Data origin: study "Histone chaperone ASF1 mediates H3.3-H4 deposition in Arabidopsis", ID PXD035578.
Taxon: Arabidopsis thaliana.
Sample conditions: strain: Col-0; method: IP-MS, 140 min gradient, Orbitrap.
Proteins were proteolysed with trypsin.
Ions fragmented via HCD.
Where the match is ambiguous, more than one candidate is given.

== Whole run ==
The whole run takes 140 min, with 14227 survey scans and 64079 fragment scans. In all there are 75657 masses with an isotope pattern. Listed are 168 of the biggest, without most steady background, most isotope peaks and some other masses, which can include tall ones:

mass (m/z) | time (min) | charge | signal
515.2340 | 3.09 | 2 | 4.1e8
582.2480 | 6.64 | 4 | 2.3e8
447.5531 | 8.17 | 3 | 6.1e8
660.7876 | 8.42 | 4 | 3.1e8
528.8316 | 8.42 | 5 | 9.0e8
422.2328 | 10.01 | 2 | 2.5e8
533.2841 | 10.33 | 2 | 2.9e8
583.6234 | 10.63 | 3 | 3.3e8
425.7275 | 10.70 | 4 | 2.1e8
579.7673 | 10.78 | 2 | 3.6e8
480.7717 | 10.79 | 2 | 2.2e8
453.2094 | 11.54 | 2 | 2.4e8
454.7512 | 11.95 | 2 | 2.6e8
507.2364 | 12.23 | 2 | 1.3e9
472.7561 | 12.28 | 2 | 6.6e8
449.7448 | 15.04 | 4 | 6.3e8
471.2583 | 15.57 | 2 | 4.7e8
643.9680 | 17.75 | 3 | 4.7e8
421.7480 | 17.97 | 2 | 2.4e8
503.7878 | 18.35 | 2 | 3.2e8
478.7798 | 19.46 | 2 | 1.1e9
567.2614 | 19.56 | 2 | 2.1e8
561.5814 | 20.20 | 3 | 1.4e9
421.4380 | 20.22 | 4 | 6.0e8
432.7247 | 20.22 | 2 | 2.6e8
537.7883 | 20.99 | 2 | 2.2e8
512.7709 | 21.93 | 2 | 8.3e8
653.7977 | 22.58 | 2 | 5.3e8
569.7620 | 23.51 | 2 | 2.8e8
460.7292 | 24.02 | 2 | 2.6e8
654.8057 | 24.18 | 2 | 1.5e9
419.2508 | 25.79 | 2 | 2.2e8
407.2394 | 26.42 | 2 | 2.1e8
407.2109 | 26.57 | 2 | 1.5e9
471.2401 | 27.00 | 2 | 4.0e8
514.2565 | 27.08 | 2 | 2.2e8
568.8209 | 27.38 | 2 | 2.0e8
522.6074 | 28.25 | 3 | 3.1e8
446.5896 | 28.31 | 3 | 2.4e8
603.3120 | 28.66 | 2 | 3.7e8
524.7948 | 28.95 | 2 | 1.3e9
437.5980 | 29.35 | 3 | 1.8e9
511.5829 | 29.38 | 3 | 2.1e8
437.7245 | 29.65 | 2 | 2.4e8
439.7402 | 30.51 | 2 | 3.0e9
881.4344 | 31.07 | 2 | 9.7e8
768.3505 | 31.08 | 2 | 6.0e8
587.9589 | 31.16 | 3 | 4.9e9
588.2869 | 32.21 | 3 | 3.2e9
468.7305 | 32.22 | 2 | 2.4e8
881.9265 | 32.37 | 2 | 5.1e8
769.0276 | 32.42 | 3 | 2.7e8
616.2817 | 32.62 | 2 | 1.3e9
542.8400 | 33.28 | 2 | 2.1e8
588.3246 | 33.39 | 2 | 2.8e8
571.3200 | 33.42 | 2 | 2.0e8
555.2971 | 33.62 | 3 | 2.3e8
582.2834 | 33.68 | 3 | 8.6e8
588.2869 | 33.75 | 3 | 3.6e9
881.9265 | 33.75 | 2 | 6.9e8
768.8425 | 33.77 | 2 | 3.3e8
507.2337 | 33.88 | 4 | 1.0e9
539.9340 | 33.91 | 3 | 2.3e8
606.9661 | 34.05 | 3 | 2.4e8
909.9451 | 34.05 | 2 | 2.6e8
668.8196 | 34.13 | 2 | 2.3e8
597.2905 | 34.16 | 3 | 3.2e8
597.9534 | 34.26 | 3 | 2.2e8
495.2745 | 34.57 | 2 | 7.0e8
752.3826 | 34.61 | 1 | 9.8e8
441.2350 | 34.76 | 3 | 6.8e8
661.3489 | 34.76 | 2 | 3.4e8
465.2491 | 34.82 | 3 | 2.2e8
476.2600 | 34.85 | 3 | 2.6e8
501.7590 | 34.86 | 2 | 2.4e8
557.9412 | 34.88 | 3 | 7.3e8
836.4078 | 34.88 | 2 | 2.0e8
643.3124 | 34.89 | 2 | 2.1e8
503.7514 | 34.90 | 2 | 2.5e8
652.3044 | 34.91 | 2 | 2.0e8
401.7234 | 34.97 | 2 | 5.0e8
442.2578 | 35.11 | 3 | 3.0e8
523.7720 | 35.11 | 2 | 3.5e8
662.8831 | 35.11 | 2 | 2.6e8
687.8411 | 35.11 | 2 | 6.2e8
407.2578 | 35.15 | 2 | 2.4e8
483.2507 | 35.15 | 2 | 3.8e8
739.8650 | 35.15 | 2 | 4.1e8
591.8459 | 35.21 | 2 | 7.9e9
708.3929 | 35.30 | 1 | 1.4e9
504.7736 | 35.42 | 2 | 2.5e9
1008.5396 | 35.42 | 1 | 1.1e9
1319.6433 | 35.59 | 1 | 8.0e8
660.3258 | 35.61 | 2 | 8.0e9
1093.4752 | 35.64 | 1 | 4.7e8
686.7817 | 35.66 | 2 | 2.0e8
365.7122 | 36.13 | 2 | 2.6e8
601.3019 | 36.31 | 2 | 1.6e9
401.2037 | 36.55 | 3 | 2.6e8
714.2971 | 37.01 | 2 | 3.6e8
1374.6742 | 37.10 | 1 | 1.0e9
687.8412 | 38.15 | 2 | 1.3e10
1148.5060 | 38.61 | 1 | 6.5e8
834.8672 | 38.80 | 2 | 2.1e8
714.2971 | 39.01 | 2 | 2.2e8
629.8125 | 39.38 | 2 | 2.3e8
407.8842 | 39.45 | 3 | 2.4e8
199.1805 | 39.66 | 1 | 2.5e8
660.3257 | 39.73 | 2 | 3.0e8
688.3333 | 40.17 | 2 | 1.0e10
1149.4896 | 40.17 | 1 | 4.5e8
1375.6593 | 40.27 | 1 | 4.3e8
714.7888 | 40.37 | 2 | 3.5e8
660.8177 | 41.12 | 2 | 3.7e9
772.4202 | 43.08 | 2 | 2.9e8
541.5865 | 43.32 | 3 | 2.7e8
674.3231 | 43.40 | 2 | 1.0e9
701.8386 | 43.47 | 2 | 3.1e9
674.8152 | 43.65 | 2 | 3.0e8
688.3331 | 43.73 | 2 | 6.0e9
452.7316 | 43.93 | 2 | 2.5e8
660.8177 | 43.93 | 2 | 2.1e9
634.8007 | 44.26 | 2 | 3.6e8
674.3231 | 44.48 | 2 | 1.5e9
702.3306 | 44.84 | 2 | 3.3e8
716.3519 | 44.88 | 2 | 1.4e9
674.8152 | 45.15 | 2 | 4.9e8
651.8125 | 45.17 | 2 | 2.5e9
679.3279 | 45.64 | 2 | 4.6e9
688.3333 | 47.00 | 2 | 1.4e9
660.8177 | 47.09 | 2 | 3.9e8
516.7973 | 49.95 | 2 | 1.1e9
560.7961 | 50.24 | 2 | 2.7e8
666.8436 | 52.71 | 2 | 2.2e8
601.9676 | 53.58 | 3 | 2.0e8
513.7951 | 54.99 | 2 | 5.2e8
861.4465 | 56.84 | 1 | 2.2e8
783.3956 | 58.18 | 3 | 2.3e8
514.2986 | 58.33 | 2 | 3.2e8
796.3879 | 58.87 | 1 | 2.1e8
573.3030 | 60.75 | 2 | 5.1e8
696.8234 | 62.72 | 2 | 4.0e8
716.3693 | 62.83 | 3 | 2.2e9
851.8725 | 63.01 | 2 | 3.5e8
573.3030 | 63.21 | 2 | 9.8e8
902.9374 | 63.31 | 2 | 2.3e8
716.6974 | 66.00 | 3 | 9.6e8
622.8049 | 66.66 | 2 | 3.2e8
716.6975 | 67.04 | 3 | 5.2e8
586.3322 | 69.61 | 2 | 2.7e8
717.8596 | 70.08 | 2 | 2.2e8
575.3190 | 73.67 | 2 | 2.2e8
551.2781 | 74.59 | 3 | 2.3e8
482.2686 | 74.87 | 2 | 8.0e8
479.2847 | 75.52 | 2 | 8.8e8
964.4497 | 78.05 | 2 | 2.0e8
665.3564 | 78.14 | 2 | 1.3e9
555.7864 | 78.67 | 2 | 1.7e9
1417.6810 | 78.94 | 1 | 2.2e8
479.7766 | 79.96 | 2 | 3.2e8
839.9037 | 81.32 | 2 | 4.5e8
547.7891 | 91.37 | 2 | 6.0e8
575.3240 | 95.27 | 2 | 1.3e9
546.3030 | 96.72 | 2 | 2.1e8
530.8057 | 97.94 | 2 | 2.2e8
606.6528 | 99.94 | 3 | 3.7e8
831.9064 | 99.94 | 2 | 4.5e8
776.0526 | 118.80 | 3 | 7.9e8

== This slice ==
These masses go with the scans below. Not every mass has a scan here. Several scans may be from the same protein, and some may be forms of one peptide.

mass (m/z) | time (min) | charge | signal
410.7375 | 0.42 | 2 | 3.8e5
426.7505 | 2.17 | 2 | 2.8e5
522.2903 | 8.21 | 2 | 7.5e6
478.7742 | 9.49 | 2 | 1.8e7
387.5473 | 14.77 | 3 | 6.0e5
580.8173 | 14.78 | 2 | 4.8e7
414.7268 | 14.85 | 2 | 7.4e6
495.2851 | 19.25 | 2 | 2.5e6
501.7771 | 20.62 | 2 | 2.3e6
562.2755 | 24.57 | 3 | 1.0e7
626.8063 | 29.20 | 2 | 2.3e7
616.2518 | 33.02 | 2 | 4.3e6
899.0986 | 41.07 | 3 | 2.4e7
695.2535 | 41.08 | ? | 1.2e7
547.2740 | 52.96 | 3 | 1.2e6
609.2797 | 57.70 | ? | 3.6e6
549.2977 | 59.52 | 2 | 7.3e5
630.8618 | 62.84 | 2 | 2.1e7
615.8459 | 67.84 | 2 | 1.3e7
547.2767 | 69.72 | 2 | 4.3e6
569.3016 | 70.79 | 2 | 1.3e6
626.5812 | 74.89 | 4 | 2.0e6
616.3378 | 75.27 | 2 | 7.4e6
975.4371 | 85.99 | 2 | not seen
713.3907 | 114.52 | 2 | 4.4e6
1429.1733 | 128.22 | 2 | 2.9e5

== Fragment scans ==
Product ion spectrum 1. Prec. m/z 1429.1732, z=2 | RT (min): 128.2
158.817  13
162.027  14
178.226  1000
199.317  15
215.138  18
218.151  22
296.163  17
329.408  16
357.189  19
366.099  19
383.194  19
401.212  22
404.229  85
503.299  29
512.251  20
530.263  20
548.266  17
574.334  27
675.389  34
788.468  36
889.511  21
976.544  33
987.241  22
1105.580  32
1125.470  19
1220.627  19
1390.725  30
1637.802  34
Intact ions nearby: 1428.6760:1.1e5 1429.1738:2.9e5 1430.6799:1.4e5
Possible sequences: {"EIASFLNADNGSSC[Carbamidomethyl]GLDESTLTAVWAK isolated at M+1": 0.98}
Protein: GLABROUS1 enhancer-binding protein-like (GEBPL, Q9SB42)
Ion assignments:
y2: 218.151
y3: 404.229
y4: 503.299
y5: 574.334
y6: 675.389
y7: 788.468
y8: 889.511
y9: 976.544
y10: 1105.580
y11: 1220.627
y13: 1390.725
y15: 1637.802
b5: 548.266
b3-H2O: 296.163
b4-H2O: 383.194
b5-H2O: 530.263
a2: 215.138

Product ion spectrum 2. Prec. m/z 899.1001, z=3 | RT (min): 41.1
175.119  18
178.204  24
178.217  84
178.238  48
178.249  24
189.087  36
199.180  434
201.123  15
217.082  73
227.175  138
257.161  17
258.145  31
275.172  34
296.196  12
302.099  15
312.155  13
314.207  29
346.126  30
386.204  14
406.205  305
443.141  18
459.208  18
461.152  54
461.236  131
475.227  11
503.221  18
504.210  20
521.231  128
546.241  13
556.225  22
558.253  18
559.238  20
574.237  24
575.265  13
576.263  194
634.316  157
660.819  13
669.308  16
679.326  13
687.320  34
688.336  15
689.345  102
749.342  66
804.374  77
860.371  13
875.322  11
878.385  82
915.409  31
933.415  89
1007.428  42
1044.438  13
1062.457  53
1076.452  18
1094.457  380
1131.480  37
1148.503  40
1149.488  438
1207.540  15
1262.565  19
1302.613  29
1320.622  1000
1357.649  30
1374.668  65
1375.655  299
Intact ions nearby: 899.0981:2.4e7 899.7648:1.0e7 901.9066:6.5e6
Possible sequences: unknown

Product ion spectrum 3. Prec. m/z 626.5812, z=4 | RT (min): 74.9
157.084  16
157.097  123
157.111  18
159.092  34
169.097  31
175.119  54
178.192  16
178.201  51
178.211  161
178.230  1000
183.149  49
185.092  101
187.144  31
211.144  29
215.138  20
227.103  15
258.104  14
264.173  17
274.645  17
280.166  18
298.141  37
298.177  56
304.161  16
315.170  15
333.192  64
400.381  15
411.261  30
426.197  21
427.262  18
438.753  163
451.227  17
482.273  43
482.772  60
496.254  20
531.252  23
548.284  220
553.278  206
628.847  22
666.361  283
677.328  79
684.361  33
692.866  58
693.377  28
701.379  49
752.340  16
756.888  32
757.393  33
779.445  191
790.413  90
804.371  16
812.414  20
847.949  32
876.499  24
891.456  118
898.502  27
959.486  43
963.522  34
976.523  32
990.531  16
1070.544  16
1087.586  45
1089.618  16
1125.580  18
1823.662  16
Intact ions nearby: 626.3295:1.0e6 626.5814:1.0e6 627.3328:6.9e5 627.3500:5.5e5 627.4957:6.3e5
Possible sequences: unidentified

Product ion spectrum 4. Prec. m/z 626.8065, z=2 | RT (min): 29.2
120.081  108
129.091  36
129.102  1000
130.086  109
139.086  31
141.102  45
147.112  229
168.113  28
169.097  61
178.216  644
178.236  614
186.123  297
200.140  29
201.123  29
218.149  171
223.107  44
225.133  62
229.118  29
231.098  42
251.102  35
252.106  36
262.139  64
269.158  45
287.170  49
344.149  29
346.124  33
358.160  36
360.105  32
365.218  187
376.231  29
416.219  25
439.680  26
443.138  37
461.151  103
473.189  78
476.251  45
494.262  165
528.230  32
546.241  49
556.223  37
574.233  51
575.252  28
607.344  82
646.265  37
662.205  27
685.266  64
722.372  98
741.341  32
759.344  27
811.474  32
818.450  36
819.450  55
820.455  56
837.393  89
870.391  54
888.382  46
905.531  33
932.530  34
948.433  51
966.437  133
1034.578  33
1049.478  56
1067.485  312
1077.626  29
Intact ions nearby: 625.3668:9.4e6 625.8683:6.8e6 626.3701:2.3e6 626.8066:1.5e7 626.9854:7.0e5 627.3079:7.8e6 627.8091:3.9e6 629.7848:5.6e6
Possible sequences: {"GKTEDDIEFAK": 0.99}
Protein: GLABROUS1 enhancer-binding protein-like (GEBPL, Q9SB42)
Ion assignments:
y1: 147.112
y2: 218.149
y3: 365.218
y4: 494.262
y5: 607.344
y6: 722.372
y7: 837.393
y8: 966.437
y9: 1067.485
b2: 186.123
b3: 287.170
b4: 416.219
b6: 646.265
b7: 759.344
b8: 888.382
y1-H2O: 129.102
y1-NH3: 130.086
y2-H2O: 200.140
y2-NH3: 201.123
y4-H2O: 476.251
y8-H2O: 948.433
y9-H2O: 1049.478
b2-H2O: 168.113
b2-NH3: 169.097
b3-H2O: 269.158
b7-H2O: 741.341
b8-H2O: 870.391
int DI: 229.118
int TE: 231.098
int TED: 346.124
int DIE: 358.160
int EDD: 360.105
int TEDD: 461.151
int EDDI: 473.189
imm. F: 120.081

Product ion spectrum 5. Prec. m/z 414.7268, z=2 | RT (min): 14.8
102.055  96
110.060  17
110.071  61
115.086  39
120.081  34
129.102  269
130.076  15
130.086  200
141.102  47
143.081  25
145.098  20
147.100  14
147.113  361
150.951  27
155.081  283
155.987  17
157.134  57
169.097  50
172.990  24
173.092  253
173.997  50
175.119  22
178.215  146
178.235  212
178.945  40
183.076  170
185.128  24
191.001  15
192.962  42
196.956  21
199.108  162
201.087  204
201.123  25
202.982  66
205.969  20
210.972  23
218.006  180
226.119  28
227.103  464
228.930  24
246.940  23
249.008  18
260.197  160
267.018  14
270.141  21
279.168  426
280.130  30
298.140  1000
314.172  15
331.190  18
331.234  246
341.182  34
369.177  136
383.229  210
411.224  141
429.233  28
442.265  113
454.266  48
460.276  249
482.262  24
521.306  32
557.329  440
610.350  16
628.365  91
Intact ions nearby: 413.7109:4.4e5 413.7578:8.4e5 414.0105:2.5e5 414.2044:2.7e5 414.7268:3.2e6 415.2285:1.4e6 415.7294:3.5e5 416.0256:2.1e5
Possible sequences: {"EAAPEAIK": 0.99}
Protein: GLABROUS1 enhancer-binding protein-like (GEBPL, Q9SB42)
Ion assignments:
y1: 147.113
y2: 260.197
y3: 331.234
y4: 460.276
y5: 557.329
y5++: 279.168
y6: 628.365
b2: 201.087
b4: 369.177
y1-H2O: 129.102
y1-NH3: 130.086
y4-H2O: 442.265
y6-H2O: 610.350
b2-H2O: 183.076
a1: 102.055
a2: 173.092
a4: 341.182
int AA-CO: 115.086
int AP-CO: 141.102
int AA: 143.081
int AI-CO: 157.134
int AP: 169.097
int AI: 185.128
int PE-CO: 199.108
int PE: 227.103
int APE-H2O: 280.130
int APE: 298.140
int EAI: 314.172
int PEAI: 411.224

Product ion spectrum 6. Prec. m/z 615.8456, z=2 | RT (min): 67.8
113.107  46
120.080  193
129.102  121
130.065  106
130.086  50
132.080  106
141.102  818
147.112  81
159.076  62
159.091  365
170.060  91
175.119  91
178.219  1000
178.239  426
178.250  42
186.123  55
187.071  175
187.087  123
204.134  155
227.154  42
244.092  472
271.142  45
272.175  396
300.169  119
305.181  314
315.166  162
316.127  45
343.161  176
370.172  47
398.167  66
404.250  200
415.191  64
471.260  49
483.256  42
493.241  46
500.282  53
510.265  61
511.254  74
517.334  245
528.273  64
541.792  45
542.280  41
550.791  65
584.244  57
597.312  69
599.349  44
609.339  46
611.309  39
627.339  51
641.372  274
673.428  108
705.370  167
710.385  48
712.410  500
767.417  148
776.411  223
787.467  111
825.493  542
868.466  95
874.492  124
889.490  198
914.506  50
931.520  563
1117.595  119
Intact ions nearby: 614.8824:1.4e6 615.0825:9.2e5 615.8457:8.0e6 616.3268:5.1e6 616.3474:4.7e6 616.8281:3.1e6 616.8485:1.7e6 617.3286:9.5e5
Possible sequences: {"IWGSNGVLVTGK": 0.99}
Protein: GLABROUS1 enhancer-binding protein-like (GEBPL, Q9SB42)
Ion assignments:
y1: 147.112
y2: 204.134
y3: 305.181
y4: 404.250
y5: 517.334
y7: 673.428
y8: 787.467
y9: 874.492
y10: 931.520
y11: 1117.595
b2: 300.169
y1-H2O: 129.102
y1-NH3: 130.086
y2-H2O: 186.123
y11-NH3++: 550.791
a2: 272.175
int NGV: 271.142
int GSNG: 316.127
imm. W: 159.091

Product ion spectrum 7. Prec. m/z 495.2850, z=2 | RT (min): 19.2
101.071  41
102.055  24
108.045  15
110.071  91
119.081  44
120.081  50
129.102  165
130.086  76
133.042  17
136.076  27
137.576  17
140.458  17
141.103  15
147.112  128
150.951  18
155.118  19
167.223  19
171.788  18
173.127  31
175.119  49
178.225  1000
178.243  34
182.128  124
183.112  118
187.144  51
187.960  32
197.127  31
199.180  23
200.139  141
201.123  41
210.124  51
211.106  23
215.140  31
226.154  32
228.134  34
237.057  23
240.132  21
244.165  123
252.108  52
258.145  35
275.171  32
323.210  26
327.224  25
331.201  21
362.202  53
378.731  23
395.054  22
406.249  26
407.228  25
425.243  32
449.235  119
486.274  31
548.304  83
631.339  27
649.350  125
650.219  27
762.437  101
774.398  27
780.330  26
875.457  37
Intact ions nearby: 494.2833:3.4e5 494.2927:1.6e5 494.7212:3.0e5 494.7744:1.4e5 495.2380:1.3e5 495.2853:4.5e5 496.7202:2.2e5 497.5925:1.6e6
Possible sequences: {"QVLTVSSQK": 0.99}
Protein: Large ribosomal subunit protein uL29z (RPL35A, Q9SF53) (or a close relative)
Ion assignments:
y1: 147.112
y2: 275.171
y3: 362.202
y4: 449.235
y5: 548.304
y6: 649.350
y7: 762.437
b2: 228.134
y1-H2O: 129.102
y1-NH3: 130.086
y2-NH3: 258.145
y6-H2O: 631.339
b2-H2O: 210.124
b2-NH3: 211.106
b3-H2O: 323.210
b4-NH3: 425.243
a1: 101.071
a2: 200.139
precursor-H2O++: 486.274

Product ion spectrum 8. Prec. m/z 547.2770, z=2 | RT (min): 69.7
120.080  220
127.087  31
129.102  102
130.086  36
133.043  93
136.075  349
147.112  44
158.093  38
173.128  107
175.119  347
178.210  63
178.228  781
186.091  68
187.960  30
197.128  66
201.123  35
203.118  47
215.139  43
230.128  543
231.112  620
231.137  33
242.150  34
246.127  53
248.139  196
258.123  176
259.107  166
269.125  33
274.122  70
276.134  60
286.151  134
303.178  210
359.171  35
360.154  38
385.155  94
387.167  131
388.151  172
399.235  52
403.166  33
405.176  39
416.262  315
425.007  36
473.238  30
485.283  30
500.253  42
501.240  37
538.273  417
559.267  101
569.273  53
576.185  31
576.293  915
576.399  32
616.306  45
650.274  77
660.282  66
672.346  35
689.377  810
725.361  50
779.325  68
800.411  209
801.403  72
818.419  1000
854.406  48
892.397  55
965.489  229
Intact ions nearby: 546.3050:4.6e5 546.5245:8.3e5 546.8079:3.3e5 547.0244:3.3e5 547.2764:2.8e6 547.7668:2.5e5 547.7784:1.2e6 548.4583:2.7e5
Possible sequences: {"QFELC[Carbamidomethyl]LQR": 0.99}
Protein: GLABROUS1 enhancer-binding protein-like (GEBPL, Q9SB42)
Ion assignments:
y1: 175.119
y2: 303.178
y3: 416.262
y4: 576.293
y5: 689.377
y6: 818.419
y7: 965.489
b2: 276.134
b3: 405.176
y1-NH3: 158.093
y2-NH3: 286.151
y3-NH3: 399.235
y4-NH3: 559.267
y5-NH3: 672.346
y6-H2O: 800.411
b2-H2O: 258.123
b2-NH3: 259.107
b3-H2O: 387.167
b3-NH3: 388.151
b4-H2O: 500.253
b4-NH3: 501.240
b5-H2O: 660.282
a2: 248.139
precursor-H2O++: 538.273
int LQ: 242.150
int LC[Carbamidomethyl]-CO: 246.127
int LC[Carbamidomethyl]: 274.122
int ELC[Carbamidomethyl]-H2O: 385.155
int ELC[Carbamidomethyl]: 403.166
imm. F: 120.080
imm. C(cam): 133.043

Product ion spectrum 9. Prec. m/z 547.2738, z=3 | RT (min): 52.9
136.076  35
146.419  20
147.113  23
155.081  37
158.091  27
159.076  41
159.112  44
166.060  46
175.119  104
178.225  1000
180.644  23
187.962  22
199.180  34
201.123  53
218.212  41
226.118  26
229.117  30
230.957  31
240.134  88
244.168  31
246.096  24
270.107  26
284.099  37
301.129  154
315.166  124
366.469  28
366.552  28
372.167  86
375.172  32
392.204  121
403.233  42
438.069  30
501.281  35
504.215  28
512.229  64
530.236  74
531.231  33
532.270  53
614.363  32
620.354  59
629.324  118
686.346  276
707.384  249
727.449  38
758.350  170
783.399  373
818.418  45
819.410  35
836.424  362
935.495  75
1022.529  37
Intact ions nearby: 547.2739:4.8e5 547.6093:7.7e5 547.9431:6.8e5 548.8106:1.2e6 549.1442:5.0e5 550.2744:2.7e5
Possible sequences: {"YHASAIDVPGPEVER": 0.99}
Protein: Bifunctional nitrilase/nitrile hydratase NIT4 (NIT4, P46011)
Ion assignments:
y1: 175.119
y3: 403.233
y4: 532.270
y5: 629.324
y5++: 315.166
y6: 686.346
y7: 783.399
y7++: 392.204
b2: 301.129
b3: 372.167
b5: 530.236
b7: 758.350
y1-NH3: 158.091
b5-H2O: 512.229
imm. Y: 136.076

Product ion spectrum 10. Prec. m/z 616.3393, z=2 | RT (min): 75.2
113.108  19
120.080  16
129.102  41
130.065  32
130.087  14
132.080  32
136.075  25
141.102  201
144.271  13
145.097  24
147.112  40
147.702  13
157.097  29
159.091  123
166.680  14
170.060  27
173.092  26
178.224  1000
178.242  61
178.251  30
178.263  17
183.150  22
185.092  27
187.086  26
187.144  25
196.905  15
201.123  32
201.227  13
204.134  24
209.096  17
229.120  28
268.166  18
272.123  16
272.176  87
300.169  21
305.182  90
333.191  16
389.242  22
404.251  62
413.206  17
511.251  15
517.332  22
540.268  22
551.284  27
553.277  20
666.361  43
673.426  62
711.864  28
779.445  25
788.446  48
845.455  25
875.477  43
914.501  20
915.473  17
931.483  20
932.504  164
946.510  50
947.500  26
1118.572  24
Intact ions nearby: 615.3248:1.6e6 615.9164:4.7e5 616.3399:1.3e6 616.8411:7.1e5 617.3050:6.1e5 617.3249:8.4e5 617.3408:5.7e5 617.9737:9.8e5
Relative to scan 6, this peptide measures about 0.99 Da heavier. The peaks in common include scan 6's b2, y1, y2, y3, y4, y5 and y7. Shifted by that mass: scan 6's y8 to 788.446, y9 to 875.477, y10 to 932.504, y11 to 1118.572.
Possible sequences: {"IWGSN[Deamidated]GVLVTGK": 0.99}
Protein: GLABROUS1 enhancer-binding protein-like (GEBPL, Q9SB42)
Ion assignments:
y1: 147.112
y2: 204.134
y3: 305.182
y4: 404.251
y5: 517.332
y7: 673.426
y8: 788.446
y9: 875.477
y10: 932.504
y11: 1118.572
b2: 300.169
y1-H2O: 129.102
y1-NH3: 130.087
y10-H2O: 914.501
y10-NH3: 915.473
y11-NH3++: 551.284
a2: 272.176
int N[Deamidated]GV: 272.123
imm. W: 159.091

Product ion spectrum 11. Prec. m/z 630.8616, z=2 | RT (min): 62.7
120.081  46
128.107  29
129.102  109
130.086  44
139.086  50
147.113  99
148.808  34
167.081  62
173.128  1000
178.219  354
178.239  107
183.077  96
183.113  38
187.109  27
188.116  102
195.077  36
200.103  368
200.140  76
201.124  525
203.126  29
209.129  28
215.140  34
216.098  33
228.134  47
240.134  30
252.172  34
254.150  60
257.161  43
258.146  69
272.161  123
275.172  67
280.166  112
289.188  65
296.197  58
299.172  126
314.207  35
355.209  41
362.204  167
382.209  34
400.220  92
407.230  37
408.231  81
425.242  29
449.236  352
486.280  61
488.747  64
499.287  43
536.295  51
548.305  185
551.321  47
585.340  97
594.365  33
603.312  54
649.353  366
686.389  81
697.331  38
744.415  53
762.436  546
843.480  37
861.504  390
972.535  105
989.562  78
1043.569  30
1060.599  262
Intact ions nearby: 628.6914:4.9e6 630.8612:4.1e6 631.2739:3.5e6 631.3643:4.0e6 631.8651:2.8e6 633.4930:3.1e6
Against scan 7, this peptide measures about 271.15 Da heavier. Shared peaks include that scan's y1, y2, y3, y4, y5, y6 and y7. Moved by the same mass: that scan's b2 to 499.287 (b5 here).
Possible sequences: {"SIAQVLTVSSQK": 0.99}
Protein: Large ribosomal subunit protein uL29z (RPL35A, Q9SF53) (or a close relative)
Ion assignments:
y1: 147.113
y2: 275.172
y3: 362.204
y4: 449.236
y5: 548.305
y6: 649.353
y7: 762.436
y8: 861.504
y9: 989.562
y10: 1060.599
b2: 201.124
b3: 272.161
b4: 400.220
b5: 499.287
y1-H2O: 129.102
y1-NH3: 130.086
y2-H2O: 257.161
y2-NH3: 258.146
y9-NH3: 972.535
y9-H2O++: 486.280
y10-NH3: 1043.569
b2-H2O: 183.113
b3-H2O: 254.150
b4-H2O: 382.209
b6-H2O: 594.365
a2: 173.128
int VS: 187.109
int AQ: 200.103
int QV-CO: 200.140
int LT: 215.140
int SQ: 216.098
int QV: 228.134
int VLT-H2O: 296.197
int AQV: 299.172
int VLT: 314.207

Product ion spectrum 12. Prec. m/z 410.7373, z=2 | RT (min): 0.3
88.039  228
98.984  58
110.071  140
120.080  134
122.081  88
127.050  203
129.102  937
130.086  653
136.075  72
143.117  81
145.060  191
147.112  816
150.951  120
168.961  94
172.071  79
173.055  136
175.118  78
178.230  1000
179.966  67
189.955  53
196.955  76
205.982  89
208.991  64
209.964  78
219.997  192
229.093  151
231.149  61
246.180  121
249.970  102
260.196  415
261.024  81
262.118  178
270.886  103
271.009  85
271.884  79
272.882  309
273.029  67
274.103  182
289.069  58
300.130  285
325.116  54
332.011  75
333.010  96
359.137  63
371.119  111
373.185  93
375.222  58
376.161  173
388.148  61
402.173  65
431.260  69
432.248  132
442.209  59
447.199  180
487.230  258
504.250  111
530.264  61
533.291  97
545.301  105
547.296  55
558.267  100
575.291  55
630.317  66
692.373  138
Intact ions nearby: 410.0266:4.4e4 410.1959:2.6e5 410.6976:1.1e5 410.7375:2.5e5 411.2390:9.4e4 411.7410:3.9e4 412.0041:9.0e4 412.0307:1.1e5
Possible sequences: {"KFNNAVK": 0.99}
Protein: GLABROUS1 enhancer-binding protein-like (GEBPL, Q9SB42) (or a close relative)
Ion assignments:
y1: 147.112
y2: 246.180
y4: 431.260
y5: 545.301
y6: 692.373
b4: 504.250
b5: 575.291
y1-H2O: 129.102
y1-NH3: 130.086
b3-NH3: 373.185
b4-NH3: 487.230
b5-NH3: 558.267
a5: 547.296
int NNA: 300.130
int FNN: 376.161
int FNNA: 447.199
imm. F: 120.080

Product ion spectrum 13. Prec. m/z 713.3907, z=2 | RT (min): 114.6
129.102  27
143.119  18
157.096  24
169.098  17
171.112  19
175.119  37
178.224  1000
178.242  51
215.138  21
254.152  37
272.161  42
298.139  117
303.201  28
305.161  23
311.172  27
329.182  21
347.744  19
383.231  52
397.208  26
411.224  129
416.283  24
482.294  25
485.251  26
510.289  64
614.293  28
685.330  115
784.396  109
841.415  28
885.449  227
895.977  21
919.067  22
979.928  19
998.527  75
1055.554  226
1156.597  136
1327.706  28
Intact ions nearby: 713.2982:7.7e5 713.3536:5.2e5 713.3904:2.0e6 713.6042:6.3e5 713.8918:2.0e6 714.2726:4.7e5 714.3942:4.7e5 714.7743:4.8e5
Possible sequences: {"VGLTGLTVAEYFR": 0.99}
Protein: ATP synthase subunit beta-1, mitochondrial (At5g08670, P83483) (or a close relative)
Ion assignments:
y1: 175.119
y3: 485.251
y4: 614.293
y5: 685.330
y6: 784.396
y7: 885.449
y8: 998.527
y9: 1055.554
y10: 1156.597
b2: 157.096
y2-NH3: 305.161
a2: 129.102
int GLT-H2O: 254.152
int GLT: 272.161
int GLTG: 329.182

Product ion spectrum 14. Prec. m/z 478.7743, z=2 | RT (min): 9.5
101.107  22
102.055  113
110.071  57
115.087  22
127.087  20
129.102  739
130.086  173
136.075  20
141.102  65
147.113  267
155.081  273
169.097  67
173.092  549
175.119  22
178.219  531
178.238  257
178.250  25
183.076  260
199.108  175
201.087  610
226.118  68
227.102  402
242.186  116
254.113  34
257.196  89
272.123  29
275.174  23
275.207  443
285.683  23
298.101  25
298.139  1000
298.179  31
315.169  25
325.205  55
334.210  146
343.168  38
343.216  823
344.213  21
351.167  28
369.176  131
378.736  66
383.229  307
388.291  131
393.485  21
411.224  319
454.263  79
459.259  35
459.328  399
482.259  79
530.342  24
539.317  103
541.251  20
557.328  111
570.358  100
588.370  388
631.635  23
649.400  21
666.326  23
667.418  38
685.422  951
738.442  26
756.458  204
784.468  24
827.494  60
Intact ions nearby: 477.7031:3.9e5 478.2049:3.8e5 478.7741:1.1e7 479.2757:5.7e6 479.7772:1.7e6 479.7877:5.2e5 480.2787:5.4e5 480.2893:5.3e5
Relative to scan 5, this peptide measures about 128.09 Da heavier. Recurring here: scan 5's b2, b4 and y1. Shifted by that mass, divided by the ion's charge: that scan's y2 to 388.291 (y3 here), y3 to 459.328 (y4 here), y4 to 588.370 (y5 here), y5 to 685.422 (y6 here), y5++ to 343.216 (y6++ here).
Possible sequences: {"EAAPEAIKK": 0.99}
Protein: GLABROUS1 enhancer-binding protein-like (GEBPL, Q9SB42)
Ion assignments:
y1: 147.113
y2: 275.207
y3: 388.291
y4: 459.328
y5: 588.370
y6: 685.422
y6++: 343.216
y7: 756.458
y7++: 378.736
y8: 827.494
b2: 201.087
b3: 272.123
b4: 369.176
y1-H2O: 129.102
y1-NH3: 130.086
y2-H2O: 257.196
y5-H2O: 570.358
y5-H2O++: 285.683
y6-H2O: 667.418
y6-H2O++: 334.210
y7-H2O: 738.442
b2-H2O: 183.076
b3-H2O: 254.113
b4-H2O: 351.167
a1: 102.055
a2: 173.092
int AP-CO: 141.102
int AP: 169.097
int PE-CO: 199.108
int PE: 227.102
int IK: 242.186
int APE: 298.139
int PEAI: 411.224
int PEAIK: 539.317
imm. K: 101.107

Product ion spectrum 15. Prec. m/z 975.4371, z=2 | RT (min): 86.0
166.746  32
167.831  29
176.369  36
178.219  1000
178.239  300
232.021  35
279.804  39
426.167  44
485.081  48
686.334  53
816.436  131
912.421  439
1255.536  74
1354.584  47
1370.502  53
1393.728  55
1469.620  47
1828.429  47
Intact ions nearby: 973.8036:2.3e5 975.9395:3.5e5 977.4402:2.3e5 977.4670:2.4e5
Possible sequences: {"GLFYDVNNDPEGGYYAR": 0.90}
Protein: Probable beta-1,4-xylosyltransferase IRX10 (IRX10, Q9FZJ1)
Ion assignments:
y6: 686.334
y8: 912.421
y11: 1255.536
y12: 1354.584
y13: 1469.620
int FYD: 426.167

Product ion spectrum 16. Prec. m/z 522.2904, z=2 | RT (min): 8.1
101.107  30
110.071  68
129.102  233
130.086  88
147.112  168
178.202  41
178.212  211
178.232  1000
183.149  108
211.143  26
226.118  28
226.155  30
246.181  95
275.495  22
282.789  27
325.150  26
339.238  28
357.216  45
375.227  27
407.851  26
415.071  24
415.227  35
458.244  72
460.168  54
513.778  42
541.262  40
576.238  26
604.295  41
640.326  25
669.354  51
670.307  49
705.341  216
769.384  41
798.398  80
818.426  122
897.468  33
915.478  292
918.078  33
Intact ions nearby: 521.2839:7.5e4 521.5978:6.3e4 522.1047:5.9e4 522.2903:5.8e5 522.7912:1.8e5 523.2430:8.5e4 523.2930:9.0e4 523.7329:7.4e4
Possible sequences: {"KPITNDEVK": 0.99}
Protein: GLABROUS1 enhancer-binding protein-like (GEBPL, Q9SB42)
Ion assignments:
y1: 147.112
y2: 246.181
y3: 375.227
y5: 604.295
y6: 705.341
y7: 818.426
y8: 915.478
y8++: 458.244
b2: 226.155
b3: 339.238
b6: 669.354
b7: 798.398
b8: 897.468
y1-H2O: 129.102
y1-NH3: 130.086
y3-H2O: 357.216
a1: 101.107
precursor-NH3++: 513.778
int PI-CO: 183.149
int PI: 211.143
int TNDE: 460.168
int PITND: 541.262
int PITNDE: 670.307

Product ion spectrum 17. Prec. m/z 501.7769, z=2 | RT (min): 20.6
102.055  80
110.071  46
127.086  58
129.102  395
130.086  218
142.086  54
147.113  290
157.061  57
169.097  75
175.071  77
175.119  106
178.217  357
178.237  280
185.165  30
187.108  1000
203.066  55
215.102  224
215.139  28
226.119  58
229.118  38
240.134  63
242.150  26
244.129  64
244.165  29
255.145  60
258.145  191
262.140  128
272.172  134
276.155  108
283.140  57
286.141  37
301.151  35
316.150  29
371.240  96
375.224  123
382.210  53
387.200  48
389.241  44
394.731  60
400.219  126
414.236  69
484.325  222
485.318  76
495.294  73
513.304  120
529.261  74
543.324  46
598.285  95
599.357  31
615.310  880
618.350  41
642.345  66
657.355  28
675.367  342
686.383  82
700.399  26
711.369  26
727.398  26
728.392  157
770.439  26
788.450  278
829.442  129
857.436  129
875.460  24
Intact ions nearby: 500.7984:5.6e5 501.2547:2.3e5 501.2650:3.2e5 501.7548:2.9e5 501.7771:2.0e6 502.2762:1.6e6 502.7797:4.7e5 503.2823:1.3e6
Possible sequences: {"DVLGDKVEK": 0.90}
Protein: Heat shock protein 90-2 (HSP90-2, P55737) (or a close relative)
Ion assignments:
y1: 147.113
y2: 276.155
y3: 375.224
y5: 618.350
y6: 675.367
y7: 788.450
y7++: 394.731
b2: 215.102
b7: 727.398
y1-H2O: 129.102
y1-NH3: 130.086
y2-H2O: 258.145
y6-H2O: 657.355
y7-H2O: 770.439
a2: 187.108
int LGD: 286.141
int GDK: 301.151
int GDKV: 400.219
int LGDK: 414.236
imm. E: 102.055

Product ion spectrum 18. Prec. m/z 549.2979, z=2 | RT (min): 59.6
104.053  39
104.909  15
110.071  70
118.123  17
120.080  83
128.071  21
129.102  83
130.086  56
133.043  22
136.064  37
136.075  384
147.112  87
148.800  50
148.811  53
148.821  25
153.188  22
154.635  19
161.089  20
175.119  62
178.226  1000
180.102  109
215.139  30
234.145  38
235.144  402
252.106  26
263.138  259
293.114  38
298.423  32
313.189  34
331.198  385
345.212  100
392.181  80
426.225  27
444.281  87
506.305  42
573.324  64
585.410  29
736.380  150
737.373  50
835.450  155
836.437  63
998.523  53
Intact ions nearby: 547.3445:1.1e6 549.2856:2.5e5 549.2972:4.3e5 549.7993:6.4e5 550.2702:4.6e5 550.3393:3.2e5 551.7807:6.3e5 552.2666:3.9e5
Possible sequences: {"VYVYELPSK": 0.99}
Protein: Probable beta-1,4-xylosyltransferase IRX10 (IRX10, Q9FZJ1)
Ion assignments:
y1: 147.112
y2: 234.145
y3: 331.198
y4: 444.281
y5: 573.324
y6: 736.380
y7: 835.450
y8: 998.523
b2: 263.138
y1-H2O: 129.102
y1-NH3: 130.086
y3-H2O: 313.189
a2: 235.144
int YE: 293.114
int VYE: 392.181
imm. Y: 136.075

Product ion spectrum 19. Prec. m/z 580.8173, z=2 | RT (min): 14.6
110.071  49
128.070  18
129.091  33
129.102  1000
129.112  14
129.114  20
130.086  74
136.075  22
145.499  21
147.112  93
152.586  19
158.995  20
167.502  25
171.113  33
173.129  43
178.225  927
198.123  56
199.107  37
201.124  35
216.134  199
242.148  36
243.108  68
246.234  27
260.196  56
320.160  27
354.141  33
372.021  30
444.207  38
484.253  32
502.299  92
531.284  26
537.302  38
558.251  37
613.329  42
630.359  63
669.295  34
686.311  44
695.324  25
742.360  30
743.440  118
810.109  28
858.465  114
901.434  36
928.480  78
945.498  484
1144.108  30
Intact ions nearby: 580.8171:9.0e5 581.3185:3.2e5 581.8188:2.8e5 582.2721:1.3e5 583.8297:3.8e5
Possible sequences: {"SKSDLQNQLK": 0.99}
Protein: Large ribosomal subunit protein uL29z (RPL35A, Q9SF53)
Ion assignments:
y1: 147.112
y2: 260.196
y4: 502.299
y5: 630.359
y6: 743.440
y7: 858.465
y8: 945.498
y9++: 537.302
b2: 216.134
b8: 901.434
y1-H2O: 129.102
y1-NH3: 130.086
y5-NH3: 613.329
y8-NH3: 928.480
b2-H2O: 198.123
b2-NH3: 199.107
int SDLQ: 444.207
int LQNQ: 484.253

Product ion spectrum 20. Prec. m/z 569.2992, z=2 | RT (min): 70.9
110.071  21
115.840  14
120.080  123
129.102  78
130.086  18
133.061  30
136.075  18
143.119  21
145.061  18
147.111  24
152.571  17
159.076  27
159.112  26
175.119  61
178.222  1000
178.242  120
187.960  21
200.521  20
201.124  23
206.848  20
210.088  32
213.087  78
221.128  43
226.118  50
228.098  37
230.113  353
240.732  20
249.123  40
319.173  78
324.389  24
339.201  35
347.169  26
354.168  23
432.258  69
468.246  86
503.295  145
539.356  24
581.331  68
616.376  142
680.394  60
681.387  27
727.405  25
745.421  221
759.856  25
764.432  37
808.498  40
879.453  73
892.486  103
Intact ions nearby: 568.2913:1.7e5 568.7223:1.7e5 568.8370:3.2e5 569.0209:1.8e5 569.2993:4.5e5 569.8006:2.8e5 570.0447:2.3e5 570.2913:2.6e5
Possible sequences: {"GSTFELAIGSR": 0.99}
Protein: Bifunctional nitrilase/nitrile hydratase NIT4 (NIT4, P46011)
Ion assignments:
y1: 175.119
y3: 319.173
y4: 432.258
y5: 503.295
y6: 616.376
y7: 745.421
y8: 892.486
b2: 145.061
y7-H2O: 727.405
b3-H2O: 228.098
imm. F: 120.080

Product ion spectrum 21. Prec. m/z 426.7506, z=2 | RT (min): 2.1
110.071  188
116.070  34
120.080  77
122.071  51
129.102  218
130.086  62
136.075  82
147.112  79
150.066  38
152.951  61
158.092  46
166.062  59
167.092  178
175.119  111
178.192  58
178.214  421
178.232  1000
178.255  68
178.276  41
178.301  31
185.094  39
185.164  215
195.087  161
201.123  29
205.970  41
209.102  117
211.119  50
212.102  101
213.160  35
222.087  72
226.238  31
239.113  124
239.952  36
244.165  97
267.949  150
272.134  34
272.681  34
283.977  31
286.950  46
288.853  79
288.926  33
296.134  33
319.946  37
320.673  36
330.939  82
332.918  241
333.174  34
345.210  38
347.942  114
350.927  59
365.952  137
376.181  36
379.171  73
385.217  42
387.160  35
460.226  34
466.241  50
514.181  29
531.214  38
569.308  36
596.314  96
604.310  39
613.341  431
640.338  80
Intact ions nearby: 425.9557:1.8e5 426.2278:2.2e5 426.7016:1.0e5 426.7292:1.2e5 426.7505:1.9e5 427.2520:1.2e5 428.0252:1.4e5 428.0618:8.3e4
Possible sequences: {"LVAHSTPK": 0.45, "IVAHSTPK": 0.45}
Protein: GLABROUS1 enhancer-binding protein-like (GEBPL, Q9SB42)
Ion assignments, taking the likeliest candidate:
y1: 147.112
y2: 244.165
y3: 345.210
y5: 569.308
y6: 640.338
y6++: 320.673
b2: 213.160
y1-H2O: 129.102
y1-NH3: 130.086
a2: 185.164
imm. H: 110.071

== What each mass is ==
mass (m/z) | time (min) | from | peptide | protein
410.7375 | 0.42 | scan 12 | KFNNAVK | GEBPL (or a close relative)
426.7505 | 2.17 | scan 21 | LVAHSTPK (I or L uncertain) | GEBPL
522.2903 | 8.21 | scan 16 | KPITNDEVK | GEBPL
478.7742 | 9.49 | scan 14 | EAAPEAIKK | GEBPL
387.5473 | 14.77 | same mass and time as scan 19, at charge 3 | SKSDLQNQLK | RPL35A
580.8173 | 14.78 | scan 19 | SKSDLQNQLK | RPL35A
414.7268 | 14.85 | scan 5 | EAAPEAIK | GEBPL
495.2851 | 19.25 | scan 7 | QVLTVSSQK | RPL35A (or a close relative)
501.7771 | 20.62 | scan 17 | DVLGDKVEK | HSP90-2 (or a close relative)
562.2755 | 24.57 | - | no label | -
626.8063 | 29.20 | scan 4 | GKTEDDIEFAK | GEBPL
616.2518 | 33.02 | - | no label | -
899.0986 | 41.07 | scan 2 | no label | -
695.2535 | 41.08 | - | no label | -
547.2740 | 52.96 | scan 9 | YHASAIDVPGPEVER | NIT4
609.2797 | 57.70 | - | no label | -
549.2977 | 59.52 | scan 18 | VYVYELPSK | IRX10
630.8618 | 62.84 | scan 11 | SIAQVLTVSSQK | RPL35A (or a close relative)
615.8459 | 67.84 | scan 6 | IWGSNGVLVTGK | GEBPL
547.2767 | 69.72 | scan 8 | QFELC[Carbamidomethyl]LQR | GEBPL
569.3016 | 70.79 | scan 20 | GSTFELAIGSR | NIT4
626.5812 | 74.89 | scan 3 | no label | -
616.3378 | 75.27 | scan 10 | IWGSN[Deamidated]GVLVTGK | GEBPL
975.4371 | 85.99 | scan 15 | GLFYDVNNDPEGGYYAR | IRX10
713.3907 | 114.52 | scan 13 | VGLTGLTVAEYFR | At5g08670 (or a close relative)
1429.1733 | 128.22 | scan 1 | EIASFLNADNGSSC[Carbamidomethyl]GLDESTLTAVWAK isolated at M+1 | GEBPL

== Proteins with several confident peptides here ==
- Scans 1, 4, 5, 6, 8, 10, 12, 14, 16 and 21: 9 peptides of GLABROUS1 enhancer-binding protein-like (GEBPL, Q9SB42). These scans cover residues 103-111, 122-130, 201-207, 213-223, 236-247, 264-271, 297-323 and 344-351 of its 368 residues. 1 of the peptides could also come from a close relative.
- Scans 7, 11 and 19: 3 peptides of Large ribosomal subunit protein uL29z (RPL35A, Q9SF53). These scans cover residues 13-22 and 53-64 of its 123 residues. 2 of the peptides could also come from a close relative.
- Scans 9 and 20: 2 peptides of Bifunctional nitrilase/nitrile hydratase NIT4 (NIT4, P46011). These scans cover residues 85-95 and 106-120 of its 355 residues.
- Scans 15 and 18: 2 peptides of Probable beta-1,4-xylosyltransferase IRX10 (IRX10, Q9FZJ1). These scans cover residues 48-56 and 226-242 of its 412 residues.